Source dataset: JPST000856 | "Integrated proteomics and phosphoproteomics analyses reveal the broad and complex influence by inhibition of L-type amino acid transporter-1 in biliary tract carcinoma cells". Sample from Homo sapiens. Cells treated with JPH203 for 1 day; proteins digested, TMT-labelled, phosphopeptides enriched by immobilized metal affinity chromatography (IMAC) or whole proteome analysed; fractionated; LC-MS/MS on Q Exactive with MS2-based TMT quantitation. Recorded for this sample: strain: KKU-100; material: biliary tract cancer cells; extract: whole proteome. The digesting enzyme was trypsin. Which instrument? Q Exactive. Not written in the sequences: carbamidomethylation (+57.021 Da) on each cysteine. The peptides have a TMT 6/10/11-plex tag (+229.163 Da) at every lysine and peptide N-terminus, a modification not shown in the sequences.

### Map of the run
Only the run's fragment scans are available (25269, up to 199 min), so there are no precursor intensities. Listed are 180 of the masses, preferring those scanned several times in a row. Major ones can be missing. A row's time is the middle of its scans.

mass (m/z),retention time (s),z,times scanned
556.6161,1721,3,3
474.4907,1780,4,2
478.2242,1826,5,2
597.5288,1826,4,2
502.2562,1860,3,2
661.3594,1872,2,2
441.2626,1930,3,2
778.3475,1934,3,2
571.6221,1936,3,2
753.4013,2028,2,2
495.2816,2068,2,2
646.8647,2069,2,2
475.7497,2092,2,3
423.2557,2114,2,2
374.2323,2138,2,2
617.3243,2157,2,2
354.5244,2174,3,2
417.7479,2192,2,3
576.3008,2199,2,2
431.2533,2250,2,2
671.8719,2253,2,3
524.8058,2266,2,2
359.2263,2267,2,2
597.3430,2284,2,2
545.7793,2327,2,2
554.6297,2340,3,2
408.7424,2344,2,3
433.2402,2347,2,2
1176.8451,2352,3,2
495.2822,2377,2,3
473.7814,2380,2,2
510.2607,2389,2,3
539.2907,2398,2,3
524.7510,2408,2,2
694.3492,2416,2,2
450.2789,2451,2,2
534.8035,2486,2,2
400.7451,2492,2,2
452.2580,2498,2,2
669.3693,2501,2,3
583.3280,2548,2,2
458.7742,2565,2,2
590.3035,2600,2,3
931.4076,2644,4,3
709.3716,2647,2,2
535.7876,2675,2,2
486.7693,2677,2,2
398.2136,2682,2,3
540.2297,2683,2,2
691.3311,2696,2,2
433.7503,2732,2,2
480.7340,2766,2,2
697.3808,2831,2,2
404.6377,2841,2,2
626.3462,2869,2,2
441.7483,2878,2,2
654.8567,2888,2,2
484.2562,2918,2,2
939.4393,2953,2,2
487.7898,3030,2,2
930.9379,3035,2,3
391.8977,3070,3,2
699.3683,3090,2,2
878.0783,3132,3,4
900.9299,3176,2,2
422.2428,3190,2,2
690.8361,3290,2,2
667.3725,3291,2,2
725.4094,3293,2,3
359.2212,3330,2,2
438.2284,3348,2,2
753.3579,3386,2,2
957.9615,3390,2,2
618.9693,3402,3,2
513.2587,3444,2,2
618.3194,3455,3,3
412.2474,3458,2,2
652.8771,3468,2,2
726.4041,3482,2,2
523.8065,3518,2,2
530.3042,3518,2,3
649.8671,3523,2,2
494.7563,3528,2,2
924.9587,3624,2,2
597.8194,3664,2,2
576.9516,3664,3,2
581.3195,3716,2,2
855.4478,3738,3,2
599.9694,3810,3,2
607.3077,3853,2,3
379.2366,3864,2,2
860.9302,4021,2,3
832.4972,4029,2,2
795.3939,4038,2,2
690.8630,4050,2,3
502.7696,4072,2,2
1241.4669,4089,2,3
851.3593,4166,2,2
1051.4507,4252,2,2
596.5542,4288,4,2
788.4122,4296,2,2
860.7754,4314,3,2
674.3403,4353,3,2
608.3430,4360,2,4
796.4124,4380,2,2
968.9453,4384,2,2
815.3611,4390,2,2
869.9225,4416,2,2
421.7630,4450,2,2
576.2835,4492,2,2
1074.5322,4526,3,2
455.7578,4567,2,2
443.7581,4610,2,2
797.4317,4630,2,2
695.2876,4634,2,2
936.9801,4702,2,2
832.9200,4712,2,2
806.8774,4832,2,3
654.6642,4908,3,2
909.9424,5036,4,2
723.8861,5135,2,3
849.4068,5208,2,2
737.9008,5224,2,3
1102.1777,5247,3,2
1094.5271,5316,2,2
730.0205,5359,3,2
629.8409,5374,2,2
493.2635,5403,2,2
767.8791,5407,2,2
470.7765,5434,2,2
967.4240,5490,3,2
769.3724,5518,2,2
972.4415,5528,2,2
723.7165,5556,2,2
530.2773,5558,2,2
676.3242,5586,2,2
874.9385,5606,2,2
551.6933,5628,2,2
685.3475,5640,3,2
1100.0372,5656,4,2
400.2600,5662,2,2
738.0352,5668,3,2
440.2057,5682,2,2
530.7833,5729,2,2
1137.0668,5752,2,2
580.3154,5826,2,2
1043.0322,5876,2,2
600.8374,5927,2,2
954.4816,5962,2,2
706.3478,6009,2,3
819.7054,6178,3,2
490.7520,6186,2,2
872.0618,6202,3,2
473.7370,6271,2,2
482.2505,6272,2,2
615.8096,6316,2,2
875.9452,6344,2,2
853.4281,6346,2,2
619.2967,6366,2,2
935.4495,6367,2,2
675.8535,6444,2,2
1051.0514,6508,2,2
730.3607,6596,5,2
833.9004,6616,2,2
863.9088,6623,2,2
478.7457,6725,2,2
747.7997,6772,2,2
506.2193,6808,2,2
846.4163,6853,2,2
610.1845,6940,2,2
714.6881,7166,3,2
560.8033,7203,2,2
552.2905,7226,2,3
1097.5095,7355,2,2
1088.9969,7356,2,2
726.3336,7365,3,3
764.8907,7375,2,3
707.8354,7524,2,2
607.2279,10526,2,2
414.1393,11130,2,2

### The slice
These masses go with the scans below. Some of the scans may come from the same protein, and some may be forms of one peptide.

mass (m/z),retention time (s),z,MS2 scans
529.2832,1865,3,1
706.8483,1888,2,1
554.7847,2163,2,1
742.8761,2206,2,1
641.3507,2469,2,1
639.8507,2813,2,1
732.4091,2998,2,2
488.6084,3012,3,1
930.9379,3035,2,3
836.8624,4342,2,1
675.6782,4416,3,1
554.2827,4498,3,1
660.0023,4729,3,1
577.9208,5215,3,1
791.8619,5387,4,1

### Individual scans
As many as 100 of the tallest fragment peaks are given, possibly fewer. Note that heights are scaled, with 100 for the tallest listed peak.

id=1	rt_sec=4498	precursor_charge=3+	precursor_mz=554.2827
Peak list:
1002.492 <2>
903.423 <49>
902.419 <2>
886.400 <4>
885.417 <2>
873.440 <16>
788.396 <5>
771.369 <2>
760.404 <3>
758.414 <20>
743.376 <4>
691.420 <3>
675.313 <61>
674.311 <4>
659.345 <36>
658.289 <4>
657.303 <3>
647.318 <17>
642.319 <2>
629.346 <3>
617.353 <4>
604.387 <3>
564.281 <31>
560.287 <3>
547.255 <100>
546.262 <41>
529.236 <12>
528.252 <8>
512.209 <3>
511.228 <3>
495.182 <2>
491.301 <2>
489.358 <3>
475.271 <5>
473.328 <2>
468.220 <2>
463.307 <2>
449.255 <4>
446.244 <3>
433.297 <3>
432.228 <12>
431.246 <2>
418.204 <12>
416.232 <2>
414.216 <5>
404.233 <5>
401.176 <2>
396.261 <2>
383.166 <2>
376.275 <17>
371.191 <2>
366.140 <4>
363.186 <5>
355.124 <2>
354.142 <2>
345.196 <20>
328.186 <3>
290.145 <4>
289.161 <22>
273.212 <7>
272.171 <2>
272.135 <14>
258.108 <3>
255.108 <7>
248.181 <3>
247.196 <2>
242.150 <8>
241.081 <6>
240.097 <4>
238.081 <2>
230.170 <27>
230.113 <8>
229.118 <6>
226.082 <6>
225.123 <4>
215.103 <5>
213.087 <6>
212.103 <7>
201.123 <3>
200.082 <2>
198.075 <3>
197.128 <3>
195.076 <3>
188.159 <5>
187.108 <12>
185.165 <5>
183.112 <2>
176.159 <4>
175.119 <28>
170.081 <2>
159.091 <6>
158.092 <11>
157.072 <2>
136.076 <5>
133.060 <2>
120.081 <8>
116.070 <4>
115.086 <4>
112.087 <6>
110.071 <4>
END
Best hit: DSDQLDVIQENR
Confidence in the match: confident, 99%
Close rivals: none close
Source protein: E3 ubiquitin-protein ligase UBR4 (UBR4, Q5T4S7)
What each peak is: 175.119 -> y1, 289.161 -> y2, 418.204 -> y3, 546.262 -> y4, 659.345 -> y5, 758.414 -> y6, 873.440 -> y7, 345.196 -> b1, 432.228 -> b2, 547.255 -> b3, 675.313 -> b4, 788.396 -> b5, 903.423 -> b6, 1002.492 -> b7, 158.092 -> y1-NH3, 272.135 -> y2-NH3, 401.176 -> y3-NH3, 528.252 -> y4-H2O, 642.319 -> y5-NH3, 414.216 -> b2-H2O, 657.303 -> b4-H2O, 658.289 -> b4-NH3, 771.369 -> b5-NH3, 885.417 -> b6-H2O, 886.400 -> b6-NH3, 404.233 -> a2, 647.318 -> a4, 760.404 -> a5, 187.108 -> DV-CO internal, 201.123 -> LD-CO internal, 215.103 -> DV internal, 229.118 -> LD internal, 230.113 -> QE-CO internal, 240.097 -> QE-H2O internal, 242.150 -> QL internal, 258.108 -> QE internal, 328.186 -> LDV internal, 371.191 -> IQE internal, 112.087 -> imm. R-NH3, 230.170 -> cleaved tag

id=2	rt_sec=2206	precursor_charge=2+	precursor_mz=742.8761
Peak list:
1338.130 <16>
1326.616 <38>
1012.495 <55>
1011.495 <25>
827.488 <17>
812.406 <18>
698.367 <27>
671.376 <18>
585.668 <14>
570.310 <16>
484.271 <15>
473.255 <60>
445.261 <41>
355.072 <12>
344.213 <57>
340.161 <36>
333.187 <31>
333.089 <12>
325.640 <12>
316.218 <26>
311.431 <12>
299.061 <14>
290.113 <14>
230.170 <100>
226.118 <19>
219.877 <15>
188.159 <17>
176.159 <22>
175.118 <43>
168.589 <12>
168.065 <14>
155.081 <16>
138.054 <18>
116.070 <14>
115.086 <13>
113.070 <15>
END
Best hit: not identified

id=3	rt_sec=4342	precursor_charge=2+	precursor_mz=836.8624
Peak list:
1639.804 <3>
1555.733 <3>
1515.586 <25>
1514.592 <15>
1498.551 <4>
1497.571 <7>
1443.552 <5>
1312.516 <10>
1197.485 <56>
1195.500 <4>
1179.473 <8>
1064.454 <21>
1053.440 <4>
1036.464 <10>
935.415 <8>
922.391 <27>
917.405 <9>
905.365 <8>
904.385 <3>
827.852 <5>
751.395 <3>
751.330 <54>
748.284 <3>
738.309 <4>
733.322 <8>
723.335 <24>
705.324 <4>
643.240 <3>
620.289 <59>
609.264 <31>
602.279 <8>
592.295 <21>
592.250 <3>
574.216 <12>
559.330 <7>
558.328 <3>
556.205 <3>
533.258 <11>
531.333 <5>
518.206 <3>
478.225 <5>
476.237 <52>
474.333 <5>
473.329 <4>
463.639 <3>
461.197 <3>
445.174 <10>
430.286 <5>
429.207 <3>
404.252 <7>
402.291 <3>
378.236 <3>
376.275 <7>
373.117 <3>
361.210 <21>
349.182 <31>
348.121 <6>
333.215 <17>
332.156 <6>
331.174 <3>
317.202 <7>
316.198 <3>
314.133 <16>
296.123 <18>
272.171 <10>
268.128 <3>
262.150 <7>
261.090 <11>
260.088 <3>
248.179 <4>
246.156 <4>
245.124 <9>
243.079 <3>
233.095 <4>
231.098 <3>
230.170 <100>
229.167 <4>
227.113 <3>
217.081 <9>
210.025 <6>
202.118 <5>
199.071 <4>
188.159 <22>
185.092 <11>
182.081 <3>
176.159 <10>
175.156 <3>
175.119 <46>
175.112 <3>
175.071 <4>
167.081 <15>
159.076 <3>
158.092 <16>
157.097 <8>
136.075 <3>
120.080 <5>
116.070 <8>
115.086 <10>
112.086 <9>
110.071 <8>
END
Best hit: MDGSMPSEMESSR
Confidence in the match: confident, 99%
Close rivals: none close
Source protein: Melanoma inhibitory activity protein 2 (MIA2, Q96PC5) (or a close relative)
What each peak is: 175.119 -> y1, 262.150 -> y2, 349.182 -> y3, 478.225 -> y4, 609.264 -> y5, 738.309 -> y6, 922.391 -> y8, 1053.440 -> y9, 1197.485 -> y11, 1312.516 -> y12, 361.210 -> b1, 476.237 -> b2, 533.258 -> b3, 620.289 -> b4, 751.330 -> b5, 935.415 -> b7, 1064.454 -> b8, 1195.500 -> b9, 158.092 -> y1-NH3, 245.124 -> y2-NH3, 331.174 -> y3-H2O, 332.156 -> y3-NH3, 461.197 -> y4-NH3, 904.385 -> y8-H2O, 905.365 -> y8-NH3, 1179.473 -> y11-H2O, 602.279 -> b4-H2O, 733.322 -> b5-H2O, 917.405 -> b7-H2O, 333.215 -> a1, 592.295 -> a4, 723.335 -> a5, 1036.464 -> a8, 827.852 -> p-H2O++, 157.097 -> PS-CO internal, 167.081 -> PS-H2O internal, 175.071 -> SS internal, 185.092 -> PS internal, 199.071 -> SE-H2O internal, 217.081 -> SE internal, 233.095 -> EM-CO internal, 243.079 -> EM-H2O internal, 260.088 -> DGS internal, 261.090 -> EM internal, 296.123 -> PSE-H2O internal, 314.133 -> PSE internal, 348.121 -> SEM internal, 445.174 -> MPSE internal, 574.216 -> PSEME internal, 112.086 -> imm. R-NH3, 230.170 -> cleaved tag

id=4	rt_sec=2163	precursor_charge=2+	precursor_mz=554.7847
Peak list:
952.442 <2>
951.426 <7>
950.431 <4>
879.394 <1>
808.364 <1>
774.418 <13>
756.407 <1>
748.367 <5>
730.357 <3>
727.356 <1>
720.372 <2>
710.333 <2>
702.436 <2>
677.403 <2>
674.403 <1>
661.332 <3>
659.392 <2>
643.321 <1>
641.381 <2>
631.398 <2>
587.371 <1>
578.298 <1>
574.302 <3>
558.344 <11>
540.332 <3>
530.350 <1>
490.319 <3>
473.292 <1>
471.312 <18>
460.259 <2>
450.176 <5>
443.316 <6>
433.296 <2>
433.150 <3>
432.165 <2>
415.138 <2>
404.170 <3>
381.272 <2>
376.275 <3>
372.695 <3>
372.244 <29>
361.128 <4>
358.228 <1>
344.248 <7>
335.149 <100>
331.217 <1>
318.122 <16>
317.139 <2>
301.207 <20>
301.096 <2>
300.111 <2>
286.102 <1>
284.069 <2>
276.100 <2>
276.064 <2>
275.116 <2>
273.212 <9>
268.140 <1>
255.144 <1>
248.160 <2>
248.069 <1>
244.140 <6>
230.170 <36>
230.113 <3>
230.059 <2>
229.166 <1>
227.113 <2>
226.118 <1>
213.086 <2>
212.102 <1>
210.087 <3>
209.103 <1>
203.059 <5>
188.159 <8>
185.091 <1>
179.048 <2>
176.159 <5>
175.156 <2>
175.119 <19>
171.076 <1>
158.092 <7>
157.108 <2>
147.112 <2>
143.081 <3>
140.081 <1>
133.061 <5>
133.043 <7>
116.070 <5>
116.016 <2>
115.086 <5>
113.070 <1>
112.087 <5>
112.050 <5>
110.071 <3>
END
Best hit: AAVSTN[Deamidated]CR
Confidence in the match: confident, 99%
Close rivals: none close
Source protein: Ribonuclease P protein subunit p30 (RPP30, P78346)
What each peak is: 175.119 -> y1, 335.149 -> y2, 450.176 -> y3, 808.364 -> y7, 301.207 -> b1, 372.244 -> b2, 471.312 -> b3, 558.344 -> b4, 659.392 -> b5, 774.418 -> b6, 157.108 -> y1-H2O, 158.092 -> y1-NH3, 317.139 -> y2-H2O, 318.122 -> y2-NH3, 432.165 -> y3-H2O, 433.150 -> y3-NH3, 540.332 -> b4-H2O, 641.381 -> b5-H2O, 756.407 -> b6-H2O, 273.212 -> a1, 344.248 -> a2, 443.316 -> a3, 530.350 -> a4, 631.398 -> a5, 248.069 -> N[Deamidated]C-CO internal, 276.064 -> N[Deamidated]C internal, 112.087 -> imm. R-NH3, 133.043 -> imm. C(cam), 230.170 -> cleaved tag

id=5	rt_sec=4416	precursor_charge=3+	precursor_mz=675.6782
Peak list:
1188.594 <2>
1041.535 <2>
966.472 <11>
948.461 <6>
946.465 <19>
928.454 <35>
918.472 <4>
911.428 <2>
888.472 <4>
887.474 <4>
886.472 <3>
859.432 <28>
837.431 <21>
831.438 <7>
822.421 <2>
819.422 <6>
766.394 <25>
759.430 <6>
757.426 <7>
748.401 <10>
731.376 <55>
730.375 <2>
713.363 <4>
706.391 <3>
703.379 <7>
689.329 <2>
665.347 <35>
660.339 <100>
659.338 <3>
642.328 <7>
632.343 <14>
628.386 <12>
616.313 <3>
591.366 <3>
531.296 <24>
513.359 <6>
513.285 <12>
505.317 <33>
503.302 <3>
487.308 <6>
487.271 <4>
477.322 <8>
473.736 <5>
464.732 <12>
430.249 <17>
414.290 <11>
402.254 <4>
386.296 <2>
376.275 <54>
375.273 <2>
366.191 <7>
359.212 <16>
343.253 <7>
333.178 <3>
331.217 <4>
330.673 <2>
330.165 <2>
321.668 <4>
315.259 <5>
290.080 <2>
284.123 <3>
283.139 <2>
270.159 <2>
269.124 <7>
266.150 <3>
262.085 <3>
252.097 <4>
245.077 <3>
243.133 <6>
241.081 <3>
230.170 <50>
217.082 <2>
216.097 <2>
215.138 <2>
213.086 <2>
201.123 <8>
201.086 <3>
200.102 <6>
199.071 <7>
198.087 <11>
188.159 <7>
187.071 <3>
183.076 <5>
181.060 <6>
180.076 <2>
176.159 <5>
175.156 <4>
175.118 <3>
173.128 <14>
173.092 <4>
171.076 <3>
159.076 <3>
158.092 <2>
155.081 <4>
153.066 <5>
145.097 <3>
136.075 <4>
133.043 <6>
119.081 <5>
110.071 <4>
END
Best hit: EATEAQSLEATCEK
Confidence in the match: confident, 99%
Close rivals: none close
Source protein: Melanoma inhibitory activity protein 2 (MIA2, Q96PC5) (or a close relative)
What each peak is: 376.275 -> y1, 505.317 -> y2, 665.347 -> y3, 333.178 -> y3++, 766.394 -> y4, 837.431 -> y5, 966.472 -> y6, 359.212 -> b1, 430.249 -> b2, 531.296 -> b3, 660.339 -> b4, 731.376 -> b5, 859.432 -> b6, 946.465 -> b7, 1188.594 -> b9, 487.308 -> y2-H2O, 819.422 -> y5-H2O, 948.461 -> y6-H2O, 513.285 -> b3-H2O, 642.328 -> b4-H2O, 713.363 -> b5-H2O, 928.454 -> b7-H2O, 1041.535 -> b8-H2O, 331.217 -> a1, 402.254 -> a2, 503.302 -> a3, 632.343 -> a4, 703.379 -> a5, 831.438 -> a6, 918.472 -> a7, 145.097 -> AT-CO internal, 155.081 -> AT-H2O internal, 173.092 -> AT internal, 173.128 -> SL-CO internal, 183.076 -> EA-H2O internal, 198.087 -> QS-H2O internal, 200.102 -> AQ internal, 201.086 -> EA internal, 201.123 -> SL internal, 215.138 -> LE-CO internal, 216.097 -> QS internal, 243.133 -> LE internal, 262.085 -> TC internal, 290.080 -> CE internal, 330.165 -> SLE internal, 133.043 -> imm. C(cam), 230.170 -> cleaved tag

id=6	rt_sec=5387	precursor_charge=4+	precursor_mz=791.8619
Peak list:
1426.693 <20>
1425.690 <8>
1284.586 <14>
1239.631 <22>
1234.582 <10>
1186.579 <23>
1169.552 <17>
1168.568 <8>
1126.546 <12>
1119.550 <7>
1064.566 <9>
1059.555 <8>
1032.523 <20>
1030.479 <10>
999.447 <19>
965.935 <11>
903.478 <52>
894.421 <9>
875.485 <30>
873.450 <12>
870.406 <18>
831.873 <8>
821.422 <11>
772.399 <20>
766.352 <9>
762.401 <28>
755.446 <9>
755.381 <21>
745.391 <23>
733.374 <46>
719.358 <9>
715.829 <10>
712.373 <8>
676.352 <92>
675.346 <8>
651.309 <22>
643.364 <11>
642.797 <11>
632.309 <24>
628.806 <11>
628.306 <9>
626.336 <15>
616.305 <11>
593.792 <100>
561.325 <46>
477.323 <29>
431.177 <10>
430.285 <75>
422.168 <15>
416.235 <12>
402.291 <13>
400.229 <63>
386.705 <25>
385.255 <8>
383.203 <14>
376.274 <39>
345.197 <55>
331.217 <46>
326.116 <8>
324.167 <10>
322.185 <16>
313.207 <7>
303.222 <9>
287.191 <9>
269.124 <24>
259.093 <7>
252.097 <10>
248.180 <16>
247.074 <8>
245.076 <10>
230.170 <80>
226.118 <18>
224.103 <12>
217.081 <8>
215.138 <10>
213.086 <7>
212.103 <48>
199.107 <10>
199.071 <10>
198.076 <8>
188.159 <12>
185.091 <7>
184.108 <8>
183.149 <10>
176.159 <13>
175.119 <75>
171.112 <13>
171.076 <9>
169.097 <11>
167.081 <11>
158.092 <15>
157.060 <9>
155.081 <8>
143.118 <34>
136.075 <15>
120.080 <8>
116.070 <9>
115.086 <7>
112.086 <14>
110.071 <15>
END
Best hit: TVMDGGLESDGPNMTEN[Deamidated]GLEDESRPQR
Confidence in the match: confident, 99%
Close rivals: none close
Source protein: RNA-binding protein FXR2 (FXR2, P51116)
What each peak is: 175.119 -> y1, 400.229 -> y3, 643.364 -> y5, 322.185 -> y5++, 772.399 -> y6, 386.705 -> y6++, 1186.579 -> y10, 593.792 -> y10++, 651.309 -> y11++, 715.829 -> y12++, 766.352 -> y13++, 831.873 -> y14++, 965.935 -> y17++, 331.217 -> b1, 430.285 -> b2, 561.325 -> b3, 676.352 -> b4, 733.374 -> b5, 903.478 -> b7, 1032.523 -> b8, 1119.550 -> b9, 1234.582 -> b10, 158.092 -> y1-NH3, 383.203 -> y3-NH3, 626.336 -> y5-NH3, 755.381 -> y6-NH3, 870.406 -> y7-NH3, 999.447 -> y8-NH3, 1168.568 -> y10-H2O, 1169.552 -> y10-NH3, 1284.586 -> y11-NH3, 642.797 -> y11-NH3++, 303.222 -> a1, 402.291 -> a2, 875.485 -> a7, 143.118 -> GL-CO internal, 155.081 -> GP internal, 171.112 -> GL internal, 184.108 -> PN-CO internal, 199.071 -> ES-H2O internal, 212.103 -> PN internal, 217.081 -> ES internal, 226.118 -> PQ internal, 245.076 -> EN[Deamidated] internal, 247.074 -> MD internal, 269.124 -> GPN internal, 112.086 -> imm. R-NH3, 230.170 -> cleaved tag

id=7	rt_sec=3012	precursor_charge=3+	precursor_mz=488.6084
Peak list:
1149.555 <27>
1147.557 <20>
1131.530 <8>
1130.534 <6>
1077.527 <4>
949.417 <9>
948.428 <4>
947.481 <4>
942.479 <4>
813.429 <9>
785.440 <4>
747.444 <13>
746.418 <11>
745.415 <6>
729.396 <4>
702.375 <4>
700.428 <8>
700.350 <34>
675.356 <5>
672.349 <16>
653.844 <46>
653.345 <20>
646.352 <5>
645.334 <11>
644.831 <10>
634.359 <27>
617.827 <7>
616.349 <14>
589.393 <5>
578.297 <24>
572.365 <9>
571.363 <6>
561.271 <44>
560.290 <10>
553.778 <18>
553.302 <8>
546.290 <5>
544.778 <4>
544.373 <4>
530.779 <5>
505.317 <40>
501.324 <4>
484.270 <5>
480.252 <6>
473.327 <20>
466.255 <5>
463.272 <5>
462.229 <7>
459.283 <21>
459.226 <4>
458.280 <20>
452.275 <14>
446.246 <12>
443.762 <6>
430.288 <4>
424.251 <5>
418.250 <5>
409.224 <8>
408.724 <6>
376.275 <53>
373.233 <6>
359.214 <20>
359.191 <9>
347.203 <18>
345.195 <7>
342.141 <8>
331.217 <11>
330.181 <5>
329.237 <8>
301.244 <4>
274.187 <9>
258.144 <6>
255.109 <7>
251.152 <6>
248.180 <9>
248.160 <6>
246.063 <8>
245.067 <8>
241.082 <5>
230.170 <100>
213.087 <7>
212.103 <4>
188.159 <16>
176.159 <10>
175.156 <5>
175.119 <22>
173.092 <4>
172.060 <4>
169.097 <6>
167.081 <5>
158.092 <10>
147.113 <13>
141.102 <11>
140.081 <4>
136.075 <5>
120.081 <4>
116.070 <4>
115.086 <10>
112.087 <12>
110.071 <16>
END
Best hit: ESDRLEEK
Confidence in the match: confident, 99%
Close rivals: none close
Source protein: LIM and calponin homology domains-containing protein 1 (LIMCH1, Q9UPQ0)
What each peak is: 376.275 -> y1, 505.317 -> y2, 634.359 -> y3, 747.444 -> y4, 452.275 -> y5++, 553.302 -> y7++, 359.214 -> b1, 446.246 -> b2, 561.271 -> b3, 359.191 -> b4++, 480.252 -> b6++, 544.778 -> b7++, 616.349 -> y3-H2O, 443.762 -> y5-NH3++, 700.350 -> b4-NH3, 813.429 -> b5-NH3, 942.479 -> b6-NH3, 331.217 -> a1, 418.250 -> a2, 112.087 -> imm. R-NH3, 230.170 -> cleaved tag

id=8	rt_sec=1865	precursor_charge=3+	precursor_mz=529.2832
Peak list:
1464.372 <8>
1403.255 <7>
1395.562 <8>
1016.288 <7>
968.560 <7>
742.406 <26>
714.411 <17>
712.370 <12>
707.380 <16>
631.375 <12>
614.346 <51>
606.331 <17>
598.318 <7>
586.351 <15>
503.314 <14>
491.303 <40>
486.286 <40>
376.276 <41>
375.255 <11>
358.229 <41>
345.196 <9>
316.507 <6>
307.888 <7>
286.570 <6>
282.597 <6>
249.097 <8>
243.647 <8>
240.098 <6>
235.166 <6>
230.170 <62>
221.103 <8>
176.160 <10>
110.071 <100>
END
Best hit: QQQQHTN[Deamidated]DK
Confidence in the match: fairly confident, 90%
Close rivals: none close
Source protein: WD repeat-containing protein 62 (WDR62, O43379)
What each peak is: 376.276 -> y1, 491.303 -> y2, 606.331 -> y3, 707.380 -> y4, 358.229 -> b1, 486.286 -> b2, 614.346 -> b3, 742.406 -> b4, 586.351 -> a3, 714.411 -> a4, 110.071 -> imm. H, 230.170 -> cleaved tag

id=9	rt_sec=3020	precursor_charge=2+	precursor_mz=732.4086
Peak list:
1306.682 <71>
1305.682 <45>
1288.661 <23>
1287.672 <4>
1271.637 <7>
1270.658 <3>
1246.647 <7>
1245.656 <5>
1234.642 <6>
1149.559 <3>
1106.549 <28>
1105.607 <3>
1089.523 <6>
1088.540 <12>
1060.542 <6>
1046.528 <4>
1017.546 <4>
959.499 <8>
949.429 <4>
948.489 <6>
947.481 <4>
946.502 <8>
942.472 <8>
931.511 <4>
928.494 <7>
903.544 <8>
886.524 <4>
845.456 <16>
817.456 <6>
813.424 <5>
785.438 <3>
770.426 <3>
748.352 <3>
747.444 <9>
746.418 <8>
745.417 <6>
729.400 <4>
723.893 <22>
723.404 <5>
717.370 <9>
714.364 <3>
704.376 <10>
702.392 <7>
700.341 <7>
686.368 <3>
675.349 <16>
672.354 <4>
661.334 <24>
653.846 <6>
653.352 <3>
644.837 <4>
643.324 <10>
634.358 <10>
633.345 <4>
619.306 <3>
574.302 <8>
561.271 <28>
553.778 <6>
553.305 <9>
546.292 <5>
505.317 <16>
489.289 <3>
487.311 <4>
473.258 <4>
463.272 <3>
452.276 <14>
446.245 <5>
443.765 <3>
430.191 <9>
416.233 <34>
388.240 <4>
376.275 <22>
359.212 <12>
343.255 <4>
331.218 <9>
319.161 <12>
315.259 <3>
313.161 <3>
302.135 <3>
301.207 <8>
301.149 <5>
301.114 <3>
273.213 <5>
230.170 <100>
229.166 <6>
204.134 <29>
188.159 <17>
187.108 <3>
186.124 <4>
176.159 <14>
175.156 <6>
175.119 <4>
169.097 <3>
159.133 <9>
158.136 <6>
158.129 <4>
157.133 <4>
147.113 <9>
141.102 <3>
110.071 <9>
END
Same neutral mass as scan 7, at another charge and at about the same time. Recurring here: that scan's b2, b3, y1, y2, y3, y4, y5++ and y7++.
Best hit: ESDRLEEK
Confidence in the match: confident, 99%
Close rivals: none close
Source protein: LIM and calponin homology domains-containing protein 1 (LIMCH1, Q9UPQ0)
What each peak is: 376.275 -> y1, 505.317 -> y2, 634.358 -> y3, 747.444 -> y4, 903.544 -> y5, 452.276 -> y5++, 1105.607 -> y7, 553.305 -> y7++, 359.212 -> b1, 446.245 -> b2, 561.271 -> b3, 717.370 -> b4, 959.499 -> b6, 1088.540 -> b7, 487.311 -> y2-H2O, 886.524 -> y5-NH3, 443.765 -> y5-NH3++, 700.341 -> b4-NH3, 813.424 -> b5-NH3, 942.472 -> b6-NH3, 331.218 -> a1, 1060.542 -> a7, 723.404 -> p-H2O++, 723.893 -> p-NH3++, 230.170 -> cleaved tag

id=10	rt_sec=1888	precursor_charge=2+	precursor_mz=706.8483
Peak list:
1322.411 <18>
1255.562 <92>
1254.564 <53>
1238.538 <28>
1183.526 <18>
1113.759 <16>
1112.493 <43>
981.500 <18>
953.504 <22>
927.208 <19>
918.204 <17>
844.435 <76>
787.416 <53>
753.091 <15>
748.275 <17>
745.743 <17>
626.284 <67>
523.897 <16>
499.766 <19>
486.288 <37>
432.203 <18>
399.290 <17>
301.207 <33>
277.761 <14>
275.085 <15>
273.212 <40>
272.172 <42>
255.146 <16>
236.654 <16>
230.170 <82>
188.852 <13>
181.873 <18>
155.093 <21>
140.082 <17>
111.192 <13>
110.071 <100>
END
Best hit: AGQATEGHCPR
Confidence in the match: confident, 99%
Close rivals: none close
Source protein: Selenocysteine-specific elongation factor (EEFSEC, P57772)
What each peak is: 272.172 -> y2, 432.203 -> y3, 626.284 -> y5, 1112.493 -> y10, 301.207 -> b1, 486.288 -> b3, 787.416 -> b6, 844.435 -> b7, 981.500 -> b8, 255.146 -> y2-NH3, 273.212 -> a1, 953.504 -> a8, 110.071 -> imm. H, 230.170 -> cleaved tag

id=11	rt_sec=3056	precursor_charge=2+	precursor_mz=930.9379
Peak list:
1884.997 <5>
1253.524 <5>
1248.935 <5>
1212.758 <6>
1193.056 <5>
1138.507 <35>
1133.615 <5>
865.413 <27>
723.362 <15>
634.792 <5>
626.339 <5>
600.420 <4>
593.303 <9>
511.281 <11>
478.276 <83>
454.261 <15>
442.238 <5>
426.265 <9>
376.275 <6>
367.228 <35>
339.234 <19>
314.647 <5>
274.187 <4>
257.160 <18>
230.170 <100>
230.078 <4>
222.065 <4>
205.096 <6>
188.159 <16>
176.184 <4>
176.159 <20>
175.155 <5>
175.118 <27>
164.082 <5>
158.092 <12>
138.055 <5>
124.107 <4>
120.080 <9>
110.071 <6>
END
Best hit: HSGPN[Deamidated]SADSANDGFVR
Confidence in the match: confident, 99%
Close rivals: none close
Source protein: Heterogeneous nuclear ribonucleoprotein F (HNRNPF, P52597)
What each peak is: 175.118 -> y1, 274.187 -> y2, 478.276 -> y4, 593.303 -> y5, 865.413 -> y8, 1138.507 -> y11, 1253.524 -> y12, 367.228 -> b1, 454.261 -> b2, 511.281 -> b3, 723.362 -> b5, 634.792 -> b11++, 158.092 -> y1-NH3, 257.160 -> y2-NH3, 339.234 -> a1, 426.265 -> a2, 205.096 -> GF internal, 230.078 -> ND internal, 110.071 -> imm. H, 120.080 -> imm. F, 230.170 -> cleaved tag

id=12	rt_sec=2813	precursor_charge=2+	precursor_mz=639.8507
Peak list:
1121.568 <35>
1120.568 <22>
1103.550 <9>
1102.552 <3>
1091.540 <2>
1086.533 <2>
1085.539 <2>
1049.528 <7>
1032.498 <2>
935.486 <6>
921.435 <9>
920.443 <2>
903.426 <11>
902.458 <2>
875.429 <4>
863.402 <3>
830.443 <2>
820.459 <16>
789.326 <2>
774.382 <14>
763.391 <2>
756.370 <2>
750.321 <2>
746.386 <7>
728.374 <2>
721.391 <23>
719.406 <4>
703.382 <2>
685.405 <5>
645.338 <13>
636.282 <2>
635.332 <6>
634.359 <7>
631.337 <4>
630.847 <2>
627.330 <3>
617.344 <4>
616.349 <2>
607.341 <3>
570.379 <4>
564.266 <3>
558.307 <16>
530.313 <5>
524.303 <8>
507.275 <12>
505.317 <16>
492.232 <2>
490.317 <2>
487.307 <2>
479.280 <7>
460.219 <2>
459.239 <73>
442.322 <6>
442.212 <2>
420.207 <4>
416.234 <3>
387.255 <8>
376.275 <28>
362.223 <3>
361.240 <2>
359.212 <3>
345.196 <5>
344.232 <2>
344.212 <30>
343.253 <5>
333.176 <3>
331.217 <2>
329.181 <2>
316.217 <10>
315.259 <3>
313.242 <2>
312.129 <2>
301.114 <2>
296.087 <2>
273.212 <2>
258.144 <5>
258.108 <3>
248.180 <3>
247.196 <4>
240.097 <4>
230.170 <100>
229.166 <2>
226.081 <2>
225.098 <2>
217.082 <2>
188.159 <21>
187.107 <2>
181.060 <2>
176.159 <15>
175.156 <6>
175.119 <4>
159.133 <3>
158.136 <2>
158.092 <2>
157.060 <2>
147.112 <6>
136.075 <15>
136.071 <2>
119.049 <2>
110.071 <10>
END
Best hit: NDVSEEK
Confidence in the match: confident, 99%
Close rivals: none close
Source protein: LIM and calponin homology domains-containing protein 1 (LIMCH1, Q9UPQ0)
What each peak is: 376.275 -> y1, 505.317 -> y2, 634.359 -> y3, 721.391 -> y4, 820.459 -> y5, 935.486 -> y6, 344.212 -> b1, 459.239 -> b2, 558.307 -> b3, 645.338 -> b4, 774.382 -> b5, 903.426 -> b6, 487.307 -> y2-H2O, 616.349 -> y3-H2O, 703.382 -> y4-H2O, 442.212 -> b2-NH3, 627.330 -> b4-H2O, 756.370 -> b5-H2O, 316.217 -> a1, 530.313 -> a3, 617.344 -> a4, 746.386 -> a5, 875.429 -> a6, 630.847 -> p-H2O++, 631.337 -> p-NH3++, 230.170 -> cleaved tag

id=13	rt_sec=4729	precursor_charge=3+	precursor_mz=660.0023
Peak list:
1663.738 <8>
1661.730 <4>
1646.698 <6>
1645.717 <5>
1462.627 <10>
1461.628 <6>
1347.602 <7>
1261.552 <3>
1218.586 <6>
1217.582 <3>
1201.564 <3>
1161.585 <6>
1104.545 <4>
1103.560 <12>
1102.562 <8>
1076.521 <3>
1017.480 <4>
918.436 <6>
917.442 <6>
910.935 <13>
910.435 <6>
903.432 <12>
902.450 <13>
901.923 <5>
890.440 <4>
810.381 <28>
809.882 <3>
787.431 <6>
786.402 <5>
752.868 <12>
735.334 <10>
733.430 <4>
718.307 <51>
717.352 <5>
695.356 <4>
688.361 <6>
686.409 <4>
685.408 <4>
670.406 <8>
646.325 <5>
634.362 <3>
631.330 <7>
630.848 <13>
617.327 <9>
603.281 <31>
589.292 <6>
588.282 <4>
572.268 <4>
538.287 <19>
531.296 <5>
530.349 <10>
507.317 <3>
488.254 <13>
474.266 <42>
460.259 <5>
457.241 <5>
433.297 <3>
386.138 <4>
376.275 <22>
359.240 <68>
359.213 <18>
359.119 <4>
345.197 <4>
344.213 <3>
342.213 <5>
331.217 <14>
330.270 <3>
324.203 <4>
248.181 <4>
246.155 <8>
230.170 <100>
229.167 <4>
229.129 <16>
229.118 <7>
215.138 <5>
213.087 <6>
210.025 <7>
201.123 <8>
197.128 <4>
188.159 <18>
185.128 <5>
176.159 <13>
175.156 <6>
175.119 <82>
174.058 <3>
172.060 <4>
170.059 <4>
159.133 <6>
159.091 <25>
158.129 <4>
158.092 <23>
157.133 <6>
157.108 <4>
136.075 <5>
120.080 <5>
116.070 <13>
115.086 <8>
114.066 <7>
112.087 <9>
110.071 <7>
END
Best hit: EEDDKWQDDLAR
Confidence in the match: confident, 99%
Close rivals: none close
Source protein: LIM and calponin homology domains-containing protein 1 (LIMCH1, Q9UPQ0)
What each peak is: 175.119 -> y1, 246.155 -> y2, 359.240 -> y3, 474.266 -> y4, 589.292 -> y5, 717.352 -> y6, 903.432 -> y7, 630.848 -> y8++, 688.361 -> y9++, 359.213 -> b1, 488.254 -> b2, 603.281 -> b3, 718.307 -> b4, 538.287 -> b5++, 631.330 -> b6++, 695.356 -> b7++, 752.868 -> b8++, 810.381 -> b9++, 902.450 -> b11++, 157.108 -> y1-H2O, 158.092 -> y1-NH3, 229.129 -> y2-NH3, 342.213 -> y3-NH3, 457.241 -> y4-NH3, 572.268 -> y5-NH3, 331.217 -> a1, 460.259 -> a2, 157.133 -> LA-CO internal, 185.128 -> LA internal, 201.123 -> DL-CO internal, 229.118 -> DL internal, 359.119 -> QDD internal, 787.431 -> DKWQ internal, 112.087 -> imm. R-NH3, 159.091 -> imm. W, 230.170 -> cleaved tag

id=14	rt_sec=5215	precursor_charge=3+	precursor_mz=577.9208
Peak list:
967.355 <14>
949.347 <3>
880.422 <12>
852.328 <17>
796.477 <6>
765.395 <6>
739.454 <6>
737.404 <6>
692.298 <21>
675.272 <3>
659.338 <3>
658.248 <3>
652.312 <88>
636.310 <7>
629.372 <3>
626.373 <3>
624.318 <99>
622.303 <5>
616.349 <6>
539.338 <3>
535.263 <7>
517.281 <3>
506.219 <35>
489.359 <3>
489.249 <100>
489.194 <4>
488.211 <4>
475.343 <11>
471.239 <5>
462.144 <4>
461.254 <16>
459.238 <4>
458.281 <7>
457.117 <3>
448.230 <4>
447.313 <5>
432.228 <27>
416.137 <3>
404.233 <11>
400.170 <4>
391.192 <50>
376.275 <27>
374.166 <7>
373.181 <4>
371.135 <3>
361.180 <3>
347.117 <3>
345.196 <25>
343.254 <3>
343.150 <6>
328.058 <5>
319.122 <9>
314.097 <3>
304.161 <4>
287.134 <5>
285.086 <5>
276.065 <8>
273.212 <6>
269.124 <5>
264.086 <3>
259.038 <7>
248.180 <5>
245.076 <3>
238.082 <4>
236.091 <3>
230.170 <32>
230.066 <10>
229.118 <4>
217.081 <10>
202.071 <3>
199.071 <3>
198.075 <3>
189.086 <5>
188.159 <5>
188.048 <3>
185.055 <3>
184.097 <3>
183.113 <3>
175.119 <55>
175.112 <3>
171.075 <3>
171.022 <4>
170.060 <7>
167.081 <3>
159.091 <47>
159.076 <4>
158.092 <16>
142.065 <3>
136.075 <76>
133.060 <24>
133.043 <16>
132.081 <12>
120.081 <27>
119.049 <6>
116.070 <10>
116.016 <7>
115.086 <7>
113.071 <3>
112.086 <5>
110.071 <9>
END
Best hit: DSGYIDCWDSER
Confidence in the match: confident, 99%
Close rivals: none close
Source protein: LIM and calponin homology domains-containing protein 1 (LIMCH1, Q9UPQ0)
What each peak is: 175.119 -> y1, 304.161 -> y2, 391.192 -> y3, 506.219 -> y4, 692.298 -> y5, 852.328 -> y6, 967.355 -> y7, 345.196 -> b1, 432.228 -> b2, 489.249 -> b3, 652.312 -> b4, 765.395 -> b5, 880.422 -> b6, 158.092 -> y1-NH3, 287.134 -> y2-NH3, 373.181 -> y3-H2O, 374.166 -> y3-NH3, 488.211 -> y4-H2O, 489.194 -> y4-NH3, 675.272 -> y5-NH3, 949.347 -> y7-H2O, 471.239 -> b3-H2O, 404.233 -> a2, 461.254 -> a3, 624.318 -> a4, 737.404 -> a5, 189.086 -> SE-CO internal, 199.071 -> SE-H2O internal, 217.081 -> SE internal, 229.118 -> ID internal, 276.065 -> DC internal, 319.122 -> CW-CO internal, 347.117 -> CW internal, 462.144 -> DCW internal, 112.086 -> imm. R-NH3, 133.043 -> imm. C(cam), 136.075 -> imm. Y, 159.091 -> imm. W, 230.170 -> cleaved tag

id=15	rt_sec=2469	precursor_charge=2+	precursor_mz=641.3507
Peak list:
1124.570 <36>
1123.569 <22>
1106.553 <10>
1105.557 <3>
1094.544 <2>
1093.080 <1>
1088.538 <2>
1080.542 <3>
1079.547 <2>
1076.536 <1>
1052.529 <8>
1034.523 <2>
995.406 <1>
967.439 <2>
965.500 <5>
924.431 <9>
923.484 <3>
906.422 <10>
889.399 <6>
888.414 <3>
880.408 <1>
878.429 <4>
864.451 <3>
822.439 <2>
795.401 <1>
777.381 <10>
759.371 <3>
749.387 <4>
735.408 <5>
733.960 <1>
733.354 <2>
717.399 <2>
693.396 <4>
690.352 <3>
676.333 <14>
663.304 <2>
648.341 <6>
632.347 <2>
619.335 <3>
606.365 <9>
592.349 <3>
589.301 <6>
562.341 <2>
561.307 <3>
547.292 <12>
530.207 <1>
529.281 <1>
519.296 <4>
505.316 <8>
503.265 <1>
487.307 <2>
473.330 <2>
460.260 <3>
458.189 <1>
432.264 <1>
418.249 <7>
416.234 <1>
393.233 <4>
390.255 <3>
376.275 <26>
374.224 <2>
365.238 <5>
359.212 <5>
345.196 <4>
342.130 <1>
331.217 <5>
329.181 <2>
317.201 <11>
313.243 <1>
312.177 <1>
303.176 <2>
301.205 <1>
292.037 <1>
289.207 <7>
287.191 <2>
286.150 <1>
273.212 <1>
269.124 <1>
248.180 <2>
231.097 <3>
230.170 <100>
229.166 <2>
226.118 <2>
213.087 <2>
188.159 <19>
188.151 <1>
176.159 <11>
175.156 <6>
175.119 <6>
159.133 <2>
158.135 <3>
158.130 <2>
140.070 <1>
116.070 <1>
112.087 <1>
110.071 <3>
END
Best hit: STEETEK
Confidence in the match: fairly confident, 85%
Close rivals: anything else [doubtful, 15%]
What each peak is: 376.275 -> y1, 505.316 -> y2, 606.365 -> y3, 735.408 -> y4, 864.451 -> y5, 965.500 -> y6, 317.201 -> b1, 418.249 -> b2, 547.292 -> b3, 676.333 -> b4, 777.381 -> b5, 906.422 -> b6, 487.307 -> y2-H2O, 717.399 -> y4-H2O, 529.281 -> b3-H2O, 759.371 -> b5-H2O, 888.414 -> b6-H2O, 289.207 -> a1, 390.255 -> a2, 519.296 -> a3, 648.341 -> a4, 749.387 -> a5, 878.429 -> a6, 632.347 -> p-H2O++, 230.170 -> cleaved tag

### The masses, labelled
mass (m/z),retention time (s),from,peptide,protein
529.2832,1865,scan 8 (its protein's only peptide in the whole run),QQQQHTN[Deamidated]DK,WDR62 (rests on one peptide)
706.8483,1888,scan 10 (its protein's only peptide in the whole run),AGQATEGHCPR,EEFSEC (rests on one peptide)
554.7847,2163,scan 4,AAVSTN[Deamidated]CR,RPP30
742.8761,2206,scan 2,unknown,-
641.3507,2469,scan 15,STEETEK,-
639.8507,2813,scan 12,NDVSEEK,LIMCH1
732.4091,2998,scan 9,ESDRLEEK,LIMCH1
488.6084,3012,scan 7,ESDRLEEK,LIMCH1
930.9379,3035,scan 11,HSGPN[Deamidated]SADSANDGFVR,HNRNPF
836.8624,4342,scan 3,MDGSMPSEMESSR,MIA2 (or a close relative)
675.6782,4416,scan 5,EATEAQSLEATCEK,MIA2 (or a close relative)
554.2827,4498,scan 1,DSDQLDVIQENR,UBR4
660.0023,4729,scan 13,EEDDKWQDDLAR,LIMCH1
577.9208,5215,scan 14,DSGYIDCWDSER,LIMCH1
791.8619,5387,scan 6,TVMDGGLESDGPNMTEN[Deamidated]GLEDESRPQR,FXR2

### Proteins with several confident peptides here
- Scans 3 and 5: 2 peptides of Melanoma inhibitory activity protein 2 (MIA2, Q96PC5). These scans cover residues 728-741 and 1259-1271 of its 1412 residues. Each could also come from a close relative.
- Scans 7, 9, 12, 13 and 14: 4 peptides of LIM and calponin homology domains-containing protein 1 (LIMCH1, Q9UPQ0). These scans cover residues 176-187, 359-370, 686-692 and 889-896 of its 1083 residues.